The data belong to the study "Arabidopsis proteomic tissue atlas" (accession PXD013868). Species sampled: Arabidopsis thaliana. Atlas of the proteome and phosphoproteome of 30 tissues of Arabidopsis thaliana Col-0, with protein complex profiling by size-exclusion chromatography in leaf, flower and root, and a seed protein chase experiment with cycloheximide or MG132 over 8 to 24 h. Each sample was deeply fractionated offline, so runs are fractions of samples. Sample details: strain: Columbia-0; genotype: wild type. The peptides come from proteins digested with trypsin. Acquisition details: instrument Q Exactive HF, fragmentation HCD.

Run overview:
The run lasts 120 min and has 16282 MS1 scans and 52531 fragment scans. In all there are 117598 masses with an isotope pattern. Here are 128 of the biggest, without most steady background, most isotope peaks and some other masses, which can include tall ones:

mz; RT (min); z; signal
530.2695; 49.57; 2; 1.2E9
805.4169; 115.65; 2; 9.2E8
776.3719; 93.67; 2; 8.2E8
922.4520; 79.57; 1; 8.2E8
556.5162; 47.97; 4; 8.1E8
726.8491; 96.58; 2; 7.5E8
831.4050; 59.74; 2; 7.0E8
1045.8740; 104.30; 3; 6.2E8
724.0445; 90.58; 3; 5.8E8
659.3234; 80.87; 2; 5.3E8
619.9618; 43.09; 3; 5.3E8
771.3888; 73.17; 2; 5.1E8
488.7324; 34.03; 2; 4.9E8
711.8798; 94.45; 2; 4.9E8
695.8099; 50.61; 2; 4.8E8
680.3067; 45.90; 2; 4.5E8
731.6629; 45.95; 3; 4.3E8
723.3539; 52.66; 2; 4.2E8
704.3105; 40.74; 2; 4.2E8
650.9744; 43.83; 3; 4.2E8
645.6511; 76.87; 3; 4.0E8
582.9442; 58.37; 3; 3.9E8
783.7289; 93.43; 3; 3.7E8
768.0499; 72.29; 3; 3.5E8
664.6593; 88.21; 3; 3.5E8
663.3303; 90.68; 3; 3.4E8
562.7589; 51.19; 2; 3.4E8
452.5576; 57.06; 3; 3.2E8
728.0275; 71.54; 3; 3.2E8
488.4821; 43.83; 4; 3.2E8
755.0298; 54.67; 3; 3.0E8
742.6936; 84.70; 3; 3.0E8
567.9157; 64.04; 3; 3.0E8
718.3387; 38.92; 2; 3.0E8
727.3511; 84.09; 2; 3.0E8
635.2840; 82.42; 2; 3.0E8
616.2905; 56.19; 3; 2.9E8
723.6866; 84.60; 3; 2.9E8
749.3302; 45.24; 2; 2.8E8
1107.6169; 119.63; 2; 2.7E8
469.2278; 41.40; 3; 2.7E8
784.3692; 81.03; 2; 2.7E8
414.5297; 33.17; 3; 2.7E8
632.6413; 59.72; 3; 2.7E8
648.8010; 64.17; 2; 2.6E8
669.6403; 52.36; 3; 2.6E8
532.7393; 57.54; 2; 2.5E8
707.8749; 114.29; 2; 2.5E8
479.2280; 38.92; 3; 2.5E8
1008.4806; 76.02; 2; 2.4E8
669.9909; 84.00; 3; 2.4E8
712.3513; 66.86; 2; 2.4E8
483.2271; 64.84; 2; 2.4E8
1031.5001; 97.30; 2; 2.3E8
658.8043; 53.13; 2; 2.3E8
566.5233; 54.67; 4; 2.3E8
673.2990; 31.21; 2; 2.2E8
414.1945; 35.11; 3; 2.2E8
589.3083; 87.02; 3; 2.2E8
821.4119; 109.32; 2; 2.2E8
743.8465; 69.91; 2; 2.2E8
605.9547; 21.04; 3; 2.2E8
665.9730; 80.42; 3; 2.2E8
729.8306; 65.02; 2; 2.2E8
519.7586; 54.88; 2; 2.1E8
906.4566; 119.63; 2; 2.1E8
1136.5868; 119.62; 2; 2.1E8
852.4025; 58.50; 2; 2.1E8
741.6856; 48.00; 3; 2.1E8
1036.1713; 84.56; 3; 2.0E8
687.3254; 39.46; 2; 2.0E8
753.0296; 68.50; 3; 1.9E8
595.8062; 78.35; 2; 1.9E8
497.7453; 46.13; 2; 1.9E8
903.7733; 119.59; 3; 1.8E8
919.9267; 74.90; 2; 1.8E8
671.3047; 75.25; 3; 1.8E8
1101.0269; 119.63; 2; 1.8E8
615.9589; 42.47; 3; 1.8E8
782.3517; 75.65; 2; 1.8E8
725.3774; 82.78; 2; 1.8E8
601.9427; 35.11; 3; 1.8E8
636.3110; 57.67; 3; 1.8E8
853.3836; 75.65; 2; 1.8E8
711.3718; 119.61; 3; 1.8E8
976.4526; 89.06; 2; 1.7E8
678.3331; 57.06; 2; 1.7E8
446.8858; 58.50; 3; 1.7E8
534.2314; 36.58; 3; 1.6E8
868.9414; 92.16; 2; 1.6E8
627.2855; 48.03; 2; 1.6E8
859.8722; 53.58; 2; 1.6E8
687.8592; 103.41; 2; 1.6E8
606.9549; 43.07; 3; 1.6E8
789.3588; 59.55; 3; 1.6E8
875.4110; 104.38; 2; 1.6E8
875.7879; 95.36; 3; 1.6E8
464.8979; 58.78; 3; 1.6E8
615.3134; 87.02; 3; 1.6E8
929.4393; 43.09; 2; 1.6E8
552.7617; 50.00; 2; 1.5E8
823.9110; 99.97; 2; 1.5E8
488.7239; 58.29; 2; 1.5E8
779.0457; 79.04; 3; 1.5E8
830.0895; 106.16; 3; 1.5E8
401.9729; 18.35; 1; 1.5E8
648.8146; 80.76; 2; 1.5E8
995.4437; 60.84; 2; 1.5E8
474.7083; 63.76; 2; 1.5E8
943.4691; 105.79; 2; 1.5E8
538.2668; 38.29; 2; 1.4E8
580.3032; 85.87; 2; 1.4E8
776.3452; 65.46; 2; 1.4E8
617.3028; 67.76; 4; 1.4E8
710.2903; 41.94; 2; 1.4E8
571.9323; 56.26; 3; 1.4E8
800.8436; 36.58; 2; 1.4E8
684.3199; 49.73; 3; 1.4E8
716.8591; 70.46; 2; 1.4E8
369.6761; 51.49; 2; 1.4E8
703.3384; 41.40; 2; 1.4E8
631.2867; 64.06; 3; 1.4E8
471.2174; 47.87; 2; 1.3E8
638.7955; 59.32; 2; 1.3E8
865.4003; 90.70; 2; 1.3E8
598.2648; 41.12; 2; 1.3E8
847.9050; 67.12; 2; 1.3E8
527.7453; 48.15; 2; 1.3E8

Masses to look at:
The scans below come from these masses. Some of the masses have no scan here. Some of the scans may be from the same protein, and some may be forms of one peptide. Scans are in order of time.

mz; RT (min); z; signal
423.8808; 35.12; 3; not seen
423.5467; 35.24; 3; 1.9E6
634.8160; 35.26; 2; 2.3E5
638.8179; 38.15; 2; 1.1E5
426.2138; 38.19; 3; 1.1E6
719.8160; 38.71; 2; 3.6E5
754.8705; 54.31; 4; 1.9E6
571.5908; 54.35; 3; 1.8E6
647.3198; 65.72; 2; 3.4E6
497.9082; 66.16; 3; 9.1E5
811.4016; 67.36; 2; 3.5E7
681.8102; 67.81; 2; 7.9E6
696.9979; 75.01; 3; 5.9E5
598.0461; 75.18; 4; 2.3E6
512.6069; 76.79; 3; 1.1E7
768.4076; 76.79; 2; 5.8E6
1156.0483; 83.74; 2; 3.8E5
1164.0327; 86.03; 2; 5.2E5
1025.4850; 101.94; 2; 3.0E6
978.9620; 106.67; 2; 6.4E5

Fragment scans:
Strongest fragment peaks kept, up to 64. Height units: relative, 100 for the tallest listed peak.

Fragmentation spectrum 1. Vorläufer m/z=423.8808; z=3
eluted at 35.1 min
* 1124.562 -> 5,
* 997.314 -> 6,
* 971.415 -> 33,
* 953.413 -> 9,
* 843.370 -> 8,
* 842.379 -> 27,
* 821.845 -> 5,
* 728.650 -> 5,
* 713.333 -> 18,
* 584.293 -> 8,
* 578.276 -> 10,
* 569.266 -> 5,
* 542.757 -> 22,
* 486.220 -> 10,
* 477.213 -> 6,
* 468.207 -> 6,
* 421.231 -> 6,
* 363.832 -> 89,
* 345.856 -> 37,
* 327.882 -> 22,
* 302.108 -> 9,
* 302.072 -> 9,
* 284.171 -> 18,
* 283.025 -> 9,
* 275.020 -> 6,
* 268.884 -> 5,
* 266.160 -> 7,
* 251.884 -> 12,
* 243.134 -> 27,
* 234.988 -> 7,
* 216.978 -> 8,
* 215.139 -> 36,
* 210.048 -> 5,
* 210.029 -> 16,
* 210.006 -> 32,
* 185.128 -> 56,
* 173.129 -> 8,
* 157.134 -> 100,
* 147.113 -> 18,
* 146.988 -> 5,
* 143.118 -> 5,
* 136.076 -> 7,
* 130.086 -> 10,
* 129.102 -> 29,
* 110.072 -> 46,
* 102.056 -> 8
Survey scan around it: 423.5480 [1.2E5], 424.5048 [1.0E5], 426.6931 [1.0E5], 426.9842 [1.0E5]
Candidate: IALEEEYHHK selected as M+1
Reliability: very high
Lower-ranked matches: n/a
Annotated peaks:
157.134 a2
185.128 b2
110.072 imm H
215.139 internal-LE-CO
971.415 y7
129.102 y1-H2O
243.134 internal-LE
842.379 y6
542.757 y8++
713.333 y5
284.171 y2
147.113 y1
578.276 y9++
486.220 y7++
130.086 y1-NH3
953.413 y7-H2O
584.293 y4
102.056 imm E
266.160 y2-H2O
136.076 imm Y
421.231 y3
477.213 y7-H2O++
569.266 y9-H2O++

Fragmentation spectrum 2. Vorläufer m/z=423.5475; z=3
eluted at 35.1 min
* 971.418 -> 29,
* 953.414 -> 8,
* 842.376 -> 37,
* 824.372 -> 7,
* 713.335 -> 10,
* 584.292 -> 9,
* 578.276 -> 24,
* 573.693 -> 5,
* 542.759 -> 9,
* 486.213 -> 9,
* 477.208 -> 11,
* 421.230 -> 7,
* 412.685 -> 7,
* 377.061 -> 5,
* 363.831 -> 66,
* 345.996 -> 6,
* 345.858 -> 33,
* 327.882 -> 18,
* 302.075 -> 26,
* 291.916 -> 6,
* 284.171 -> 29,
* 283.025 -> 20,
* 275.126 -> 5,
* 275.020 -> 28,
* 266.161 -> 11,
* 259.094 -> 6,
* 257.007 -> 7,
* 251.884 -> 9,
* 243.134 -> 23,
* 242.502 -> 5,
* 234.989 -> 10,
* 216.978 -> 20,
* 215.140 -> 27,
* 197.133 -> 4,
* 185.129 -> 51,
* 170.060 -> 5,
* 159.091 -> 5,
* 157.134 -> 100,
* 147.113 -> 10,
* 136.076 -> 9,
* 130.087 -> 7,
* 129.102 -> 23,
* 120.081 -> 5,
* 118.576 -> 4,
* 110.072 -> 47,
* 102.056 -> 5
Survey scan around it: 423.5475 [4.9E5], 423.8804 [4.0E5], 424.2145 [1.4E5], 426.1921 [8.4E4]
Candidate: IALEEEYHHK
Reliability: very high
Lower-ranked matches: n/a
Annotated peaks:
157.134 a2
185.129 b2
110.072 imm H
842.376 y6
971.418 y7
284.171 y2
215.140 internal-LE-CO
578.276 y9++
129.102 y1-H2O
243.134 internal-LE
266.161 y2-H2O
477.208 y7-H2O++
713.335 y5
147.113 y1
136.076 imm Y
486.213 y7++
584.292 y4
542.759 y8++
953.414 y7-H2O
421.230 y3
130.087 y1-NH3
824.372 y6-H2O
412.685 y6-H2O++
259.094 internal-EE
102.056 imm E
275.126 internal-HH

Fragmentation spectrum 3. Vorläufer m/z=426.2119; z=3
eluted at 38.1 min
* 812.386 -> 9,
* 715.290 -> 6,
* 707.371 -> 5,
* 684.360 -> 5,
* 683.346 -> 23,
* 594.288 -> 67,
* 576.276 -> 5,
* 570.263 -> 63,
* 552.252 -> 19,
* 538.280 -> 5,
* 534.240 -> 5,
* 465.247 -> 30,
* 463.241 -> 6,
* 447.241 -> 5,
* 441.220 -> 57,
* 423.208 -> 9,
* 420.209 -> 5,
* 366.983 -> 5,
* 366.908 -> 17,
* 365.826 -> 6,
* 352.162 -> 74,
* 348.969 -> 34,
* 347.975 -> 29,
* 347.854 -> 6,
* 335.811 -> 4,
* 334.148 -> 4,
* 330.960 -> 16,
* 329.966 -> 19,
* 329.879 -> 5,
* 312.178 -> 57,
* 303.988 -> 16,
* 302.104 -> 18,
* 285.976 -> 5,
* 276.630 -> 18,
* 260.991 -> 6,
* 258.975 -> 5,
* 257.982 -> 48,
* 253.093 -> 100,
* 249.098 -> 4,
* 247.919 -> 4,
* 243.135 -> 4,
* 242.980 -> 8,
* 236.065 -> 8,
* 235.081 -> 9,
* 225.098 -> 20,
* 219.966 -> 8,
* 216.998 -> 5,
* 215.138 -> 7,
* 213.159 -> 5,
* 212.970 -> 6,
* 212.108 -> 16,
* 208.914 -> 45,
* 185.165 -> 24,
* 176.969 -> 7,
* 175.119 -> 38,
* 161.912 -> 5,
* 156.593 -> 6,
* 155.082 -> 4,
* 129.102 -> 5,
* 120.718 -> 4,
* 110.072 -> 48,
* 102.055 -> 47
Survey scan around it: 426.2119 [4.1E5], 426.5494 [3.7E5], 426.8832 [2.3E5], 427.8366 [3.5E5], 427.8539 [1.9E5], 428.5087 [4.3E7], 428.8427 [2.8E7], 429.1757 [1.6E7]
Candidate: DHVIELEEHR
Reliability: high
Lower-ranked matches: n/a
Annotated peaks:
253.093 b2
352.162 b3
594.288 b5
570.263 y4
312.178 y2
441.220 y3
110.072 imm H
102.055 imm E
175.119 y1
465.247 b4
185.165 internal-VI-CO
683.346 y5
225.098 a2
552.252 y4-H2O
276.630 y4-H2O++
212.108 y3-H2O++
812.386 y6
423.208 y3-H2O
235.081 b2-H2O
215.138 internal-IE-CO
156.593 y2++
463.241 y7++
420.209 precursor-H2O+++
213.159 internal-VI
576.276 b5-H2O
707.371 b6
447.241 b4-H2O
334.148 b3-H2O
243.135 internal-IE

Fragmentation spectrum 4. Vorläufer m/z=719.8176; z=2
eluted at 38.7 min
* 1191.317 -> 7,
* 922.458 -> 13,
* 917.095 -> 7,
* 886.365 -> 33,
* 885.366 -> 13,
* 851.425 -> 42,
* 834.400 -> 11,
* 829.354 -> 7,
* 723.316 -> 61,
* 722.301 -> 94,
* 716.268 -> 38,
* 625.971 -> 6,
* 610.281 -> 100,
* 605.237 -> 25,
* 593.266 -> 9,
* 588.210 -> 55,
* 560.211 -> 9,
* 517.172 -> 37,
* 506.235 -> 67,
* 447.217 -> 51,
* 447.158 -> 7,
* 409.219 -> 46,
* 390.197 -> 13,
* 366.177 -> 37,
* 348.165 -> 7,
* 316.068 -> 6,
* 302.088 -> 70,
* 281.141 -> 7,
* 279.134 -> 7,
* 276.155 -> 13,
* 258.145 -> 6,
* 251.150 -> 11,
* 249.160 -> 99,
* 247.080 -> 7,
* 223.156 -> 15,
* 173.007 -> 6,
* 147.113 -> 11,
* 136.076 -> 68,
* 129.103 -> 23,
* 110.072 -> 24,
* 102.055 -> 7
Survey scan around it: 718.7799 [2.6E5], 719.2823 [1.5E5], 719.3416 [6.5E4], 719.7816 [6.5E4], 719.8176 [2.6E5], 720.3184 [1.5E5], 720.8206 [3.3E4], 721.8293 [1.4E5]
Candidate: HIDC[+47.9847]AQIYGNEK
Reliability: high
Lower-ranked matches: n/a
Annotated peaks:
610.281 y5
136.076 imm Y
588.210 b5
447.217 y4
851.425 y7
716.268 b6
517.172 b4
366.177 b3
110.072 imm H
129.103 y1-H2O
223.156 a2
390.197 y3
276.155 y2
922.458 y8
251.150 b2
834.400 y7-NH3
147.113 y1
560.211 a5
593.266 y5-NH3
348.165 b3-H2O
102.055 imm E
829.354 b7
258.145 y2-H2O

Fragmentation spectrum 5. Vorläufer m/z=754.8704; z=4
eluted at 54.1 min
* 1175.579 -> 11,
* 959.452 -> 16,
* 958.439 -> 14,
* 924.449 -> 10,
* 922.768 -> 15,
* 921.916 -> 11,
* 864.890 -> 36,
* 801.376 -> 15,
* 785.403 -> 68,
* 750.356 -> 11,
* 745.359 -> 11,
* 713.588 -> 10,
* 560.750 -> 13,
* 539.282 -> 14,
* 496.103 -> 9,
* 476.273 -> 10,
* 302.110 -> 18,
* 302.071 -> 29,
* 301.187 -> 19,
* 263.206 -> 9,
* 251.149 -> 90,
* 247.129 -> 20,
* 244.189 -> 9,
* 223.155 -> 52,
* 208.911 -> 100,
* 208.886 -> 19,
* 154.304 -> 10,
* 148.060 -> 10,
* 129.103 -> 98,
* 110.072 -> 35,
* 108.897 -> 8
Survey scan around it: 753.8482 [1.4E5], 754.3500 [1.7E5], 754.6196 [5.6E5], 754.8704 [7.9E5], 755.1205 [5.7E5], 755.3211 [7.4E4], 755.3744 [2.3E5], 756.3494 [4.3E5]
Candidate: HLASEEQPHLEEAQELSSSKPPDTKVE selected as M+1
Reliability: high
Lower-ranked matches: n/a
Annotated peaks:
251.149 b2
785.403 y7
223.155 a2
864.890 b15++
110.072 imm H
247.129 y2
539.282 y15+++
750.356 precursor-NH3++++
476.273 y4
148.060 y1

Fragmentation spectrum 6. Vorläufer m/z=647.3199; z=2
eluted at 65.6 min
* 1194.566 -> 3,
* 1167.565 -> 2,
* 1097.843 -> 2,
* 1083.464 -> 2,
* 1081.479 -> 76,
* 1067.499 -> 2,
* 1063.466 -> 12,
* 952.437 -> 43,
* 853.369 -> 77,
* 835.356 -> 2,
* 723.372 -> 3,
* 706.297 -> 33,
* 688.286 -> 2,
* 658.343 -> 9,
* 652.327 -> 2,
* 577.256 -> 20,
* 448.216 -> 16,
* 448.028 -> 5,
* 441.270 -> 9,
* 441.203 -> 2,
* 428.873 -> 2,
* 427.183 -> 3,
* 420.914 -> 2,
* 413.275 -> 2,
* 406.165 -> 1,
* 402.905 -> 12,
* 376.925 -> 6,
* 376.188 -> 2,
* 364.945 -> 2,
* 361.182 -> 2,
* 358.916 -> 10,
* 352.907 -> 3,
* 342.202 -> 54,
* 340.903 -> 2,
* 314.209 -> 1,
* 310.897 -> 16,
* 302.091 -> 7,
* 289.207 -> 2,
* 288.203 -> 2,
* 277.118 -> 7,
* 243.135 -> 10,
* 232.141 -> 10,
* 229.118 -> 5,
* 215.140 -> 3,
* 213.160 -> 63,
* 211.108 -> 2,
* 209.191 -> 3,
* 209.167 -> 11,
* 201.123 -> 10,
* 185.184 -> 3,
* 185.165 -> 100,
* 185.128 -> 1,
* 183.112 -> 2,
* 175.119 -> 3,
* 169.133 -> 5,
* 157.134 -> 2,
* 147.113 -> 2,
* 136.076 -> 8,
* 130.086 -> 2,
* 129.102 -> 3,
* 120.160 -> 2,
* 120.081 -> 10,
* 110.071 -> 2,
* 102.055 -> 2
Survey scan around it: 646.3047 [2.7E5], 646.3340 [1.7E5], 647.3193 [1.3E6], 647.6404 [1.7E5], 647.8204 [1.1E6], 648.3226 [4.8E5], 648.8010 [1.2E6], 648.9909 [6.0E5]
Candidate: VIEVFEESEGR
Reliability: very high
Lower-ranked matches: n/a
Annotated peaks:
185.165 a2
853.369 y7
1081.479 y9
213.160 b2
342.202 b3
952.437 y8
706.297 y6
577.256 y5
448.216 y4
1063.466 y9-H2O
201.123 internal-EV-CO
243.135 internal-IE
232.141 y2
120.081 imm F
441.270 b4
277.118 internal-FE
229.118 internal-EV
215.140 internal-IE-CO
427.183 y7++
1194.566 y10
175.119 y1
376.188 internal-EVF
413.275 a4
361.182 y3
688.286 y6-H2O
102.055 imm E
211.108 internal-EV-H2O
835.356 y7-H2O
314.209 a3

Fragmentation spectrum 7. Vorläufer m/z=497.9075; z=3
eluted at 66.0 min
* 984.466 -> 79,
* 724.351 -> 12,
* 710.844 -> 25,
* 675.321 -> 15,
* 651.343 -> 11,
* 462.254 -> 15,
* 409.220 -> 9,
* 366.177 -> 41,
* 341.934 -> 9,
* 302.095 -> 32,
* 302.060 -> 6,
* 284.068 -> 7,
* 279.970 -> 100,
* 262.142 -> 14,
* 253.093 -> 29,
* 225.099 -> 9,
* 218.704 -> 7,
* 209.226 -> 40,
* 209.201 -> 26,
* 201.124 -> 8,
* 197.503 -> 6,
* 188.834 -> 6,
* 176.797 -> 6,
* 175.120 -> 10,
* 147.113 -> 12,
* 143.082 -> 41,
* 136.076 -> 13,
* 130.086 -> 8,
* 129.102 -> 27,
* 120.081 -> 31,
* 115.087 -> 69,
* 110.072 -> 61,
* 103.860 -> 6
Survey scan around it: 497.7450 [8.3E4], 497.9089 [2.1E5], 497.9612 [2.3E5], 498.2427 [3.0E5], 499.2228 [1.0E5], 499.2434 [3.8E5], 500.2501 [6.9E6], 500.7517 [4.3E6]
Candidate: AALDHPYFDSLDK
Reliability: very high
Lower-ranked matches: n/a
Annotated peaks:
984.466 y8
115.087 a2
110.072 imm H
366.177 internal-LDH
143.082 b2
120.081 imm F
253.093 internal-DH
129.102 y1-H2O
710.844 y12++
675.321 y11++
462.254 y4
262.142 y2
136.076 imm Y
147.113 y1
724.351 y6
225.099 internal-DH-CO
130.086 y1-NH3
201.124 internal-SL

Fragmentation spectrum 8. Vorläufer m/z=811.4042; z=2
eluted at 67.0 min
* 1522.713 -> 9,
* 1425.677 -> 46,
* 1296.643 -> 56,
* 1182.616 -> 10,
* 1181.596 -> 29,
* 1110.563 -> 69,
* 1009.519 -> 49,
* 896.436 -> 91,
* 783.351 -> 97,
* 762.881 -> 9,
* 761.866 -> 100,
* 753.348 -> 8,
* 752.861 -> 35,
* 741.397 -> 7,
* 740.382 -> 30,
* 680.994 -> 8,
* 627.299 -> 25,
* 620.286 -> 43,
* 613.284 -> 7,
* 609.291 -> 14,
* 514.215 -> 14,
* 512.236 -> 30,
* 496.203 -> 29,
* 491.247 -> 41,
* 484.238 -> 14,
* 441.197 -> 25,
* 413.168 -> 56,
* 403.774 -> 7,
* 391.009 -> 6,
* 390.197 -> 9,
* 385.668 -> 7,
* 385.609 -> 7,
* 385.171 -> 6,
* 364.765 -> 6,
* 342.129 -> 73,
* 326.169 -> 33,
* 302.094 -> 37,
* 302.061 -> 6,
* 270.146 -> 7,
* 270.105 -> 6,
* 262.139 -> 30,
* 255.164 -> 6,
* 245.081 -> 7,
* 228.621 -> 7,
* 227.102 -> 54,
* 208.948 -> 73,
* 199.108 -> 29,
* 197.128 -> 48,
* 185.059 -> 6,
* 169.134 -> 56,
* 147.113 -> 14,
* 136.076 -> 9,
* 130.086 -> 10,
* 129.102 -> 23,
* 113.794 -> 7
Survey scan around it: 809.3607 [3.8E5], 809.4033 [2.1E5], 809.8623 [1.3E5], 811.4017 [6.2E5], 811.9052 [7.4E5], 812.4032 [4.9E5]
Candidate: VPEDATLLYETQDK
Reliability: very high
Lower-ranked matches: n/a
Annotated peaks:
761.866 y13++
783.351 y6
896.436 y7
342.129 internal-PED
1110.563 y9
169.134 a2
413.168 internal-PEDA
1296.643 y11
227.102 internal-PE
1009.519 y8
197.128 b2
1425.677 y12
620.286 y5
491.247 y4
752.861 y13-H2O++
326.169 b3
262.139 y2
512.236 b5
1181.596 y10
199.108 internal-PE-CO
441.197 b4
627.299 internal-PEDATL
129.102 y1-H2O
514.215 internal-PEDAT
147.113 y1
484.238 a5
130.086 y1-NH3
136.076 imm Y
1522.713 y13
390.197 y3
753.348 y13-NH3++
613.284 b6

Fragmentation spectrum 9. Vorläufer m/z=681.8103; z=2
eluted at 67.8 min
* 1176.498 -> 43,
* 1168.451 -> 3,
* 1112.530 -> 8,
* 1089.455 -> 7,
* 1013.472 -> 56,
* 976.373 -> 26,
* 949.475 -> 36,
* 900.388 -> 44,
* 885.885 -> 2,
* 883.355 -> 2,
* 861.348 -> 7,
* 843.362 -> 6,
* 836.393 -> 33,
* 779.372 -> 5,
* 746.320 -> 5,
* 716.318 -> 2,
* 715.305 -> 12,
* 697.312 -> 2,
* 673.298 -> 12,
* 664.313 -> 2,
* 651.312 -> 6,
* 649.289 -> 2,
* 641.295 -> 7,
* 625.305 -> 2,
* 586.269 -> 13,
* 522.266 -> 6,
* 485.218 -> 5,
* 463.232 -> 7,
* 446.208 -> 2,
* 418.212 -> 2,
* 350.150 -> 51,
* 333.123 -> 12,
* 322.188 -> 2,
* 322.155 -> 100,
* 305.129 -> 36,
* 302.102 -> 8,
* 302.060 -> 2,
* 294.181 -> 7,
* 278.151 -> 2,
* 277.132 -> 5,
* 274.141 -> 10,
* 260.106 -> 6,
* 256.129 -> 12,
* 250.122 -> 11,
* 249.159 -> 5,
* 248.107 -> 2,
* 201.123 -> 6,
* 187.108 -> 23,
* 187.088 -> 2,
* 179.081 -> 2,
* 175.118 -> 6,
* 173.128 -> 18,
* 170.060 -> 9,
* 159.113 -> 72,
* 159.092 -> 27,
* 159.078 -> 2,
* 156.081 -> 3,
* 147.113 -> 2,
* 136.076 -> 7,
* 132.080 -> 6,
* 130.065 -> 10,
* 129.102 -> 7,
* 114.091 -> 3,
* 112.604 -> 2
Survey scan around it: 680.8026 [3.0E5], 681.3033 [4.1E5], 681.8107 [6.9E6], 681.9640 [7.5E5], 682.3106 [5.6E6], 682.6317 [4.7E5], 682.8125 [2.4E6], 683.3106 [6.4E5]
Candidate: WYLGQETYM[+15.9949]R
Reliability: very high
Lower-ranked matches: n/a
Annotated peaks:
322.155 y2
1013.472 y8
350.150 b2
900.388 y7
949.475 y8-CH4SO
305.129 y2-NH3
836.393 y7-CH4SO
159.092 imm W
586.269 y4
715.305 y5
673.298 precursor-NH3++
1112.530 y9-CH4SO
136.076 imm Y
463.232 b3
843.362 y6
522.266 y4-CH4SO
175.118 y1
651.312 y5-CH4SO
485.218 y3
779.372 y6-CH4SO
883.355 y7-NH3

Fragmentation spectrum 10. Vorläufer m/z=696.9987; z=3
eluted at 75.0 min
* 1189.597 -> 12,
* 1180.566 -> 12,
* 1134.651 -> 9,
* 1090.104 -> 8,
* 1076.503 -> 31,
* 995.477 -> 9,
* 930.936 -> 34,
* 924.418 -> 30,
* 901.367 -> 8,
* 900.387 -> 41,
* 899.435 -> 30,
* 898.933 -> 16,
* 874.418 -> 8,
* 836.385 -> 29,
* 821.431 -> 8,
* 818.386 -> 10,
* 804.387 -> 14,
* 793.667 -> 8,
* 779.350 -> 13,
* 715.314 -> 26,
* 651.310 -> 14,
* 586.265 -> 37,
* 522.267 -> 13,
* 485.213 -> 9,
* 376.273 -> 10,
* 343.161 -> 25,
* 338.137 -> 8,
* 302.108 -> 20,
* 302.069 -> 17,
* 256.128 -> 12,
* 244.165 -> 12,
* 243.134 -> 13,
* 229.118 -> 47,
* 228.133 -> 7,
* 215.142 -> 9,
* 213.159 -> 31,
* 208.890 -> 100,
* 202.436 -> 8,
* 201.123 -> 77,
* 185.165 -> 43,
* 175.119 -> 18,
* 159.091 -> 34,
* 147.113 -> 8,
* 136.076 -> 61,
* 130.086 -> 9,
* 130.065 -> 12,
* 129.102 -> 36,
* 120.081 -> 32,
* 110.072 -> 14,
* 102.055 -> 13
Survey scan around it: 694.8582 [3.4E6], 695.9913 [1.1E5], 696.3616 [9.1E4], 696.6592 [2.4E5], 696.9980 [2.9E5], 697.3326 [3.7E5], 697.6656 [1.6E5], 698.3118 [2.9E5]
Against scan 9, this peptide measures about 726.37 Da heavier. Shared peaks include that scan's y1, y3, y4 and y7. Moved by the same mass: scan 9's b3 to 1189.597 (b9 here).
Candidate: VENLDRWYLGQETYM[+15.9949]R
Reliability: very high
Lower-ranked matches: n/a
Annotated peaks:
201.123 a2
136.076 imm Y
229.118 b2
900.387 y7
586.265 y4
159.091 imm W
930.936 y14++
899.435 y14-CH4SO++ isotope
836.385 y7-CH4SO
343.161 b3
175.119 y1
898.933 y14-CH4SO++
651.310 y5-CH4SO
522.267 y4-CH4SO
102.055 imm E
1189.597 b9
485.213 y3
228.133 internal-NL

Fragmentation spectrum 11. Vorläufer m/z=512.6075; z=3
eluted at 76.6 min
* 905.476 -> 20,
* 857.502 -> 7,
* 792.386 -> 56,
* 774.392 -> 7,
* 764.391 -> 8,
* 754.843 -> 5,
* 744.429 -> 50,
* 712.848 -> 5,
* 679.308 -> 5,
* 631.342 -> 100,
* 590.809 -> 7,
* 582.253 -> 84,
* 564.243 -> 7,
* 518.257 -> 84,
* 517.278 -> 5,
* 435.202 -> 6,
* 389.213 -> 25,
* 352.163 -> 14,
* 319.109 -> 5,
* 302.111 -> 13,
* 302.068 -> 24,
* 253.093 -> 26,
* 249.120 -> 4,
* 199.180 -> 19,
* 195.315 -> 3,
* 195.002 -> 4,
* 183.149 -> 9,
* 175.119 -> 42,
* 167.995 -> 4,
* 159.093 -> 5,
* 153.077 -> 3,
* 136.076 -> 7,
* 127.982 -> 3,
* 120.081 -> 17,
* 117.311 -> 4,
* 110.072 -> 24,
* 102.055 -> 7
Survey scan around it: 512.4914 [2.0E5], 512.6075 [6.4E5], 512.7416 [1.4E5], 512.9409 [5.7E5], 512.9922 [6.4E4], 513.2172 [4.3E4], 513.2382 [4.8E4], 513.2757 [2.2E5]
Candidate: HDVTEPLLIEVDR
Reliability: very high
Lower-ranked matches: n/a
Annotated peaks:
631.342 y5
518.257 y4
582.253 b5
792.386 b7
744.429 y6
175.119 y1
253.093 b2
389.213 y3
110.072 imm H
905.476 b8
352.163 b3
764.391 a7
564.243 b5-H2O
774.392 b7-H2O
857.502 y7
102.055 imm E
435.202 b4-H2O
679.308 b6

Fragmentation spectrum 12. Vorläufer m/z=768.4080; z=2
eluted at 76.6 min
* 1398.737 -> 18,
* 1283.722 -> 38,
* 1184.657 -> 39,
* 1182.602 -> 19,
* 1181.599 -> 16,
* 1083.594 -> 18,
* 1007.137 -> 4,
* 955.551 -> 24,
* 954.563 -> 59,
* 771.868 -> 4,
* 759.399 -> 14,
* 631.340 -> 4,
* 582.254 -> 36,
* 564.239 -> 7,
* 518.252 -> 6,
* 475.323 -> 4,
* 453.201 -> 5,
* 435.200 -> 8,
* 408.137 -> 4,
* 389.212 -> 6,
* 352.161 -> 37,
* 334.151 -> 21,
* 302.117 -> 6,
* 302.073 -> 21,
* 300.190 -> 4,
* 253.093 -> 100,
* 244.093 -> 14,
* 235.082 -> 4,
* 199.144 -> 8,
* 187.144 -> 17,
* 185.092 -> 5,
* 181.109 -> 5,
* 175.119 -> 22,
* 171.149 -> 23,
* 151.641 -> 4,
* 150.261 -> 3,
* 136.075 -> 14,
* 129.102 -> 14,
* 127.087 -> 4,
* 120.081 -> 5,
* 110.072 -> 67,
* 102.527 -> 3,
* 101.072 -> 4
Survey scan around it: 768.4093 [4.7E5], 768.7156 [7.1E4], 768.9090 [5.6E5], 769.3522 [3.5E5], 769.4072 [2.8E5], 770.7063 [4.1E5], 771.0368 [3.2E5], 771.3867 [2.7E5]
Same neutral mass as scan 11, at another charge and at about the same time. Shared peaks include that scan's b2, b3, b5, y1, y3, y4 and y5.
Candidate: HDVTEPLLIEVDR
Reliability: very high
Lower-ranked matches: n/a
Annotated peaks:
253.093 b2
110.072 imm H
954.563 y8
1184.657 y10
1283.722 y11
352.161 b3
582.254 b5
175.119 y1
334.151 b3-H2O
1398.737 y12
1083.594 y9
759.399 precursor-H2O++
435.200 b4-H2O
564.239 b5-H2O
518.252 y4
389.212 y3
453.201 b4
631.340 y5
235.082 b2-H2O

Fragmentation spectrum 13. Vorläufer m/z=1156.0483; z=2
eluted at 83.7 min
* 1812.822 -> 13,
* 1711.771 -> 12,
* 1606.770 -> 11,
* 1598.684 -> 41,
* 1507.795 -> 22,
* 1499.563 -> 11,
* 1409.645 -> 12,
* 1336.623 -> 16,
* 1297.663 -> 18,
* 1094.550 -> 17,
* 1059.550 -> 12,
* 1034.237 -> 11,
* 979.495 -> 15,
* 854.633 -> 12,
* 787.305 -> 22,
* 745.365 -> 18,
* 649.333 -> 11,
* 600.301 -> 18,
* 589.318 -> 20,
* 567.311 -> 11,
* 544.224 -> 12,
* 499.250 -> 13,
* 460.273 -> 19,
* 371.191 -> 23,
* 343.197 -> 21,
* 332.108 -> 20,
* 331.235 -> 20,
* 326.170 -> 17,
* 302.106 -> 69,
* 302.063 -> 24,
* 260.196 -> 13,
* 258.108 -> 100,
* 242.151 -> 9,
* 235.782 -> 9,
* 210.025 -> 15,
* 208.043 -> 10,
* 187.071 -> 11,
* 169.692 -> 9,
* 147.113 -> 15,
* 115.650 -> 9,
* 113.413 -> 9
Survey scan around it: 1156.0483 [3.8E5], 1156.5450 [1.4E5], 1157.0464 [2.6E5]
Candidate: GEAIQTIDM[+15.9949]NQDNYLEEAIK
Reliability: high
Lower-ranked matches: n/a
Annotated peaks:
258.108 b3
1598.684 y13
371.191 b4
343.197 a4
589.318 y5
331.235 y3
460.273 y4
600.301 b6
1094.550 y9
1336.623 y11
979.495 y8
147.113 y1
1812.822 y15
499.250 b5
260.196 y2
1711.771 y14
187.071 b2
242.151 internal-IQ

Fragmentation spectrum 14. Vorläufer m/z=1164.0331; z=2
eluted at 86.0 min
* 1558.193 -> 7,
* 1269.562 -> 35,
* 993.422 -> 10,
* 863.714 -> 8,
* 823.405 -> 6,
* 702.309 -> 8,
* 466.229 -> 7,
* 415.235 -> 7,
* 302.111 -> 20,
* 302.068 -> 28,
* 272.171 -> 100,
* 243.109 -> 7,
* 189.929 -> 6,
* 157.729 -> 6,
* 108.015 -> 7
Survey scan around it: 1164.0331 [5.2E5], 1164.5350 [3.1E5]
Candidate: LDIPSAWQM[+15.9949]PQGGIDEGEDPR
Reliability: low
Lower-ranked matches: n/a
Annotated peaks:
272.171 y2
1269.562 y12
993.422 y18++
702.309 y6
243.109 internal-QGG

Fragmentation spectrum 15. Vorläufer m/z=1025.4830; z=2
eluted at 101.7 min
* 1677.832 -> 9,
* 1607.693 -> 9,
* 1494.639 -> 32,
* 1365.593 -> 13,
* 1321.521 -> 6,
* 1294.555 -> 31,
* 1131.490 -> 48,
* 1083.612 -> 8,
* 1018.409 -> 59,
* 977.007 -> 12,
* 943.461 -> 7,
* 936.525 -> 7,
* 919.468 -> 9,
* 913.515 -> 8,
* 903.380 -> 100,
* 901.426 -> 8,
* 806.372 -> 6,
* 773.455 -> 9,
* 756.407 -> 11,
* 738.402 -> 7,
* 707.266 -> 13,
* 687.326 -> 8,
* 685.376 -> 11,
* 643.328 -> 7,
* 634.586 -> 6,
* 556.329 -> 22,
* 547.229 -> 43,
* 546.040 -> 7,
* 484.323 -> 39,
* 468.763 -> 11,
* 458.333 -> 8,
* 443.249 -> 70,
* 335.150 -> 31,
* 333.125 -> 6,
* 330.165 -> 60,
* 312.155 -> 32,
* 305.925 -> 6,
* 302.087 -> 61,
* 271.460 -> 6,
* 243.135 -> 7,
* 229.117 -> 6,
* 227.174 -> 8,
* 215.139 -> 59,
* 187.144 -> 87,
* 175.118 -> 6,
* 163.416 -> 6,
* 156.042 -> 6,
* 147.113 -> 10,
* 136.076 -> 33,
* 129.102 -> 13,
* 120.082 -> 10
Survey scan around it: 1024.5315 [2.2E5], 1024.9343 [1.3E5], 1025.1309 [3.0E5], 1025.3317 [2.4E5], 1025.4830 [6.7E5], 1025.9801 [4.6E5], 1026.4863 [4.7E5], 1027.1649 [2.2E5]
Candidate: DTILIEAYIDPVC[+57.0215]PDC[+57.0215]R
Reliability: very high
Lower-ranked matches: n/a
Annotated peaks:
903.380 y7
187.144 internal-TI-CO
443.249 b4
330.165 b3
1018.409 y8
215.139 internal-TI
1131.490 y9
547.229 y4
136.076 imm Y
1494.639 y12
312.155 b3-H2O
1294.555 y10
335.150 y2
556.329 b5
1365.593 y11
707.266 y5
685.376 b6
756.407 b7
919.468 b8
227.174 internal-IL
243.135 internal-IE
738.402 b7-H2O
175.118 y1
229.117 internal-ID

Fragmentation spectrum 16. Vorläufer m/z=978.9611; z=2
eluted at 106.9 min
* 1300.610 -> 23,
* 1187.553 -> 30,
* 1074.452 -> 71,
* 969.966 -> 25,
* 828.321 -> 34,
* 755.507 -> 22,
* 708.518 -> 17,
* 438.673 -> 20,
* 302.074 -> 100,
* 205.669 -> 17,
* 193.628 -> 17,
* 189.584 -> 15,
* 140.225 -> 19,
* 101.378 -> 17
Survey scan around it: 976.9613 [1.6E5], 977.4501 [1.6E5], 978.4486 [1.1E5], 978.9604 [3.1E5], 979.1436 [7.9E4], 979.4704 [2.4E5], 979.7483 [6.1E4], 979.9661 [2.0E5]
Candidate: QSTGPWLLFVC[+57.0215]EN[+0.9840]GYGK
Reliability: moderate
Lower-ranked matches: n/a
Annotated peaks:
1074.452 y9
828.321 y7
1187.553 y10
969.966 precursor-H2O++
1300.610 y11

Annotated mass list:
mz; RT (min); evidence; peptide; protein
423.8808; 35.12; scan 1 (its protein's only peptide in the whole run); IALEEEYHHK selected as M+1; SMC6A (rests on one peptide)
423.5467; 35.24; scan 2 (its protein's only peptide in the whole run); IALEEEYHHK; SMC6A (rests on one peptide)
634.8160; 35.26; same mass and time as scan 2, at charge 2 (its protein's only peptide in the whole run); IALEEEYHHK; SMC6A (rests on one peptide)
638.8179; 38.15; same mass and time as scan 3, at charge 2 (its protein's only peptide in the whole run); DHVIELEEHR; PHYL1.1 (rests on one peptide)
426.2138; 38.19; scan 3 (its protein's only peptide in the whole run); DHVIELEEHR; PHYL1.1 (rests on one peptide)
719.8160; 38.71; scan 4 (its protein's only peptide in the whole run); HIDC[+47.9847]AQIYGNEK; AKR4C9 (or a close relative) (rests on one peptide)
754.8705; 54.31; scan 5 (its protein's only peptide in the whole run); HLASEEQPHLEEAQELSSSKPPDTKVE selected as M+1; EAF1A (or a close relative) (rests on one peptide)
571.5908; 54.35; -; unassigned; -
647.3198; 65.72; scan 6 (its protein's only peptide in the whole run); VIEVFEESEGR; SAE1A (rests on one peptide)
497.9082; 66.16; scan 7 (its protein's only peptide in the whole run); AALDHPYFDSLDK; CDKB1-2 (rests on one peptide)
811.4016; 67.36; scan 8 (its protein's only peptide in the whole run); VPEDATLLYETQDK; NPF8.3 (rests on one peptide)
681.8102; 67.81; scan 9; WYLGQETYM[+15.9949]R; SKS2
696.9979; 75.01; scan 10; VENLDRWYLGQETYM[+15.9949]R; SKS2
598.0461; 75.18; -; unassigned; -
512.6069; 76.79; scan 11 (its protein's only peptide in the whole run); HDVTEPLLIEVDR; UXS3 (rests on one peptide)
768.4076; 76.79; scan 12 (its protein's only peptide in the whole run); HDVTEPLLIEVDR; UXS3 (rests on one peptide)
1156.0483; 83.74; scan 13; GEAIQTIDM[+15.9949]NQDNYLEEAIK; CALS10
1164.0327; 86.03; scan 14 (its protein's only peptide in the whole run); LDIPSAWQM[+15.9949]PQGGIDEGEDPR (uncertain); NUDT26, if the peptide is right (rests on one peptide)
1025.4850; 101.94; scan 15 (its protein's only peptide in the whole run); DTILIEAYIDPVC[+57.0215]PDC[+57.0215]R; T20H2.2 (rests on one peptide)
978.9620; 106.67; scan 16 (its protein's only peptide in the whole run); QSTGPWLLFVC[+57.0215]EN[+0.9840]GYGK (uncertain); GYRA, if the peptide is right (rests on one peptide)

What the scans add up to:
- Scans 9 and 10: 2 peptides of Monocopper oxidase-like protein SKS2 (SKS2, Q9FHN6). These scans cover residues 514-529 of its 592 residues.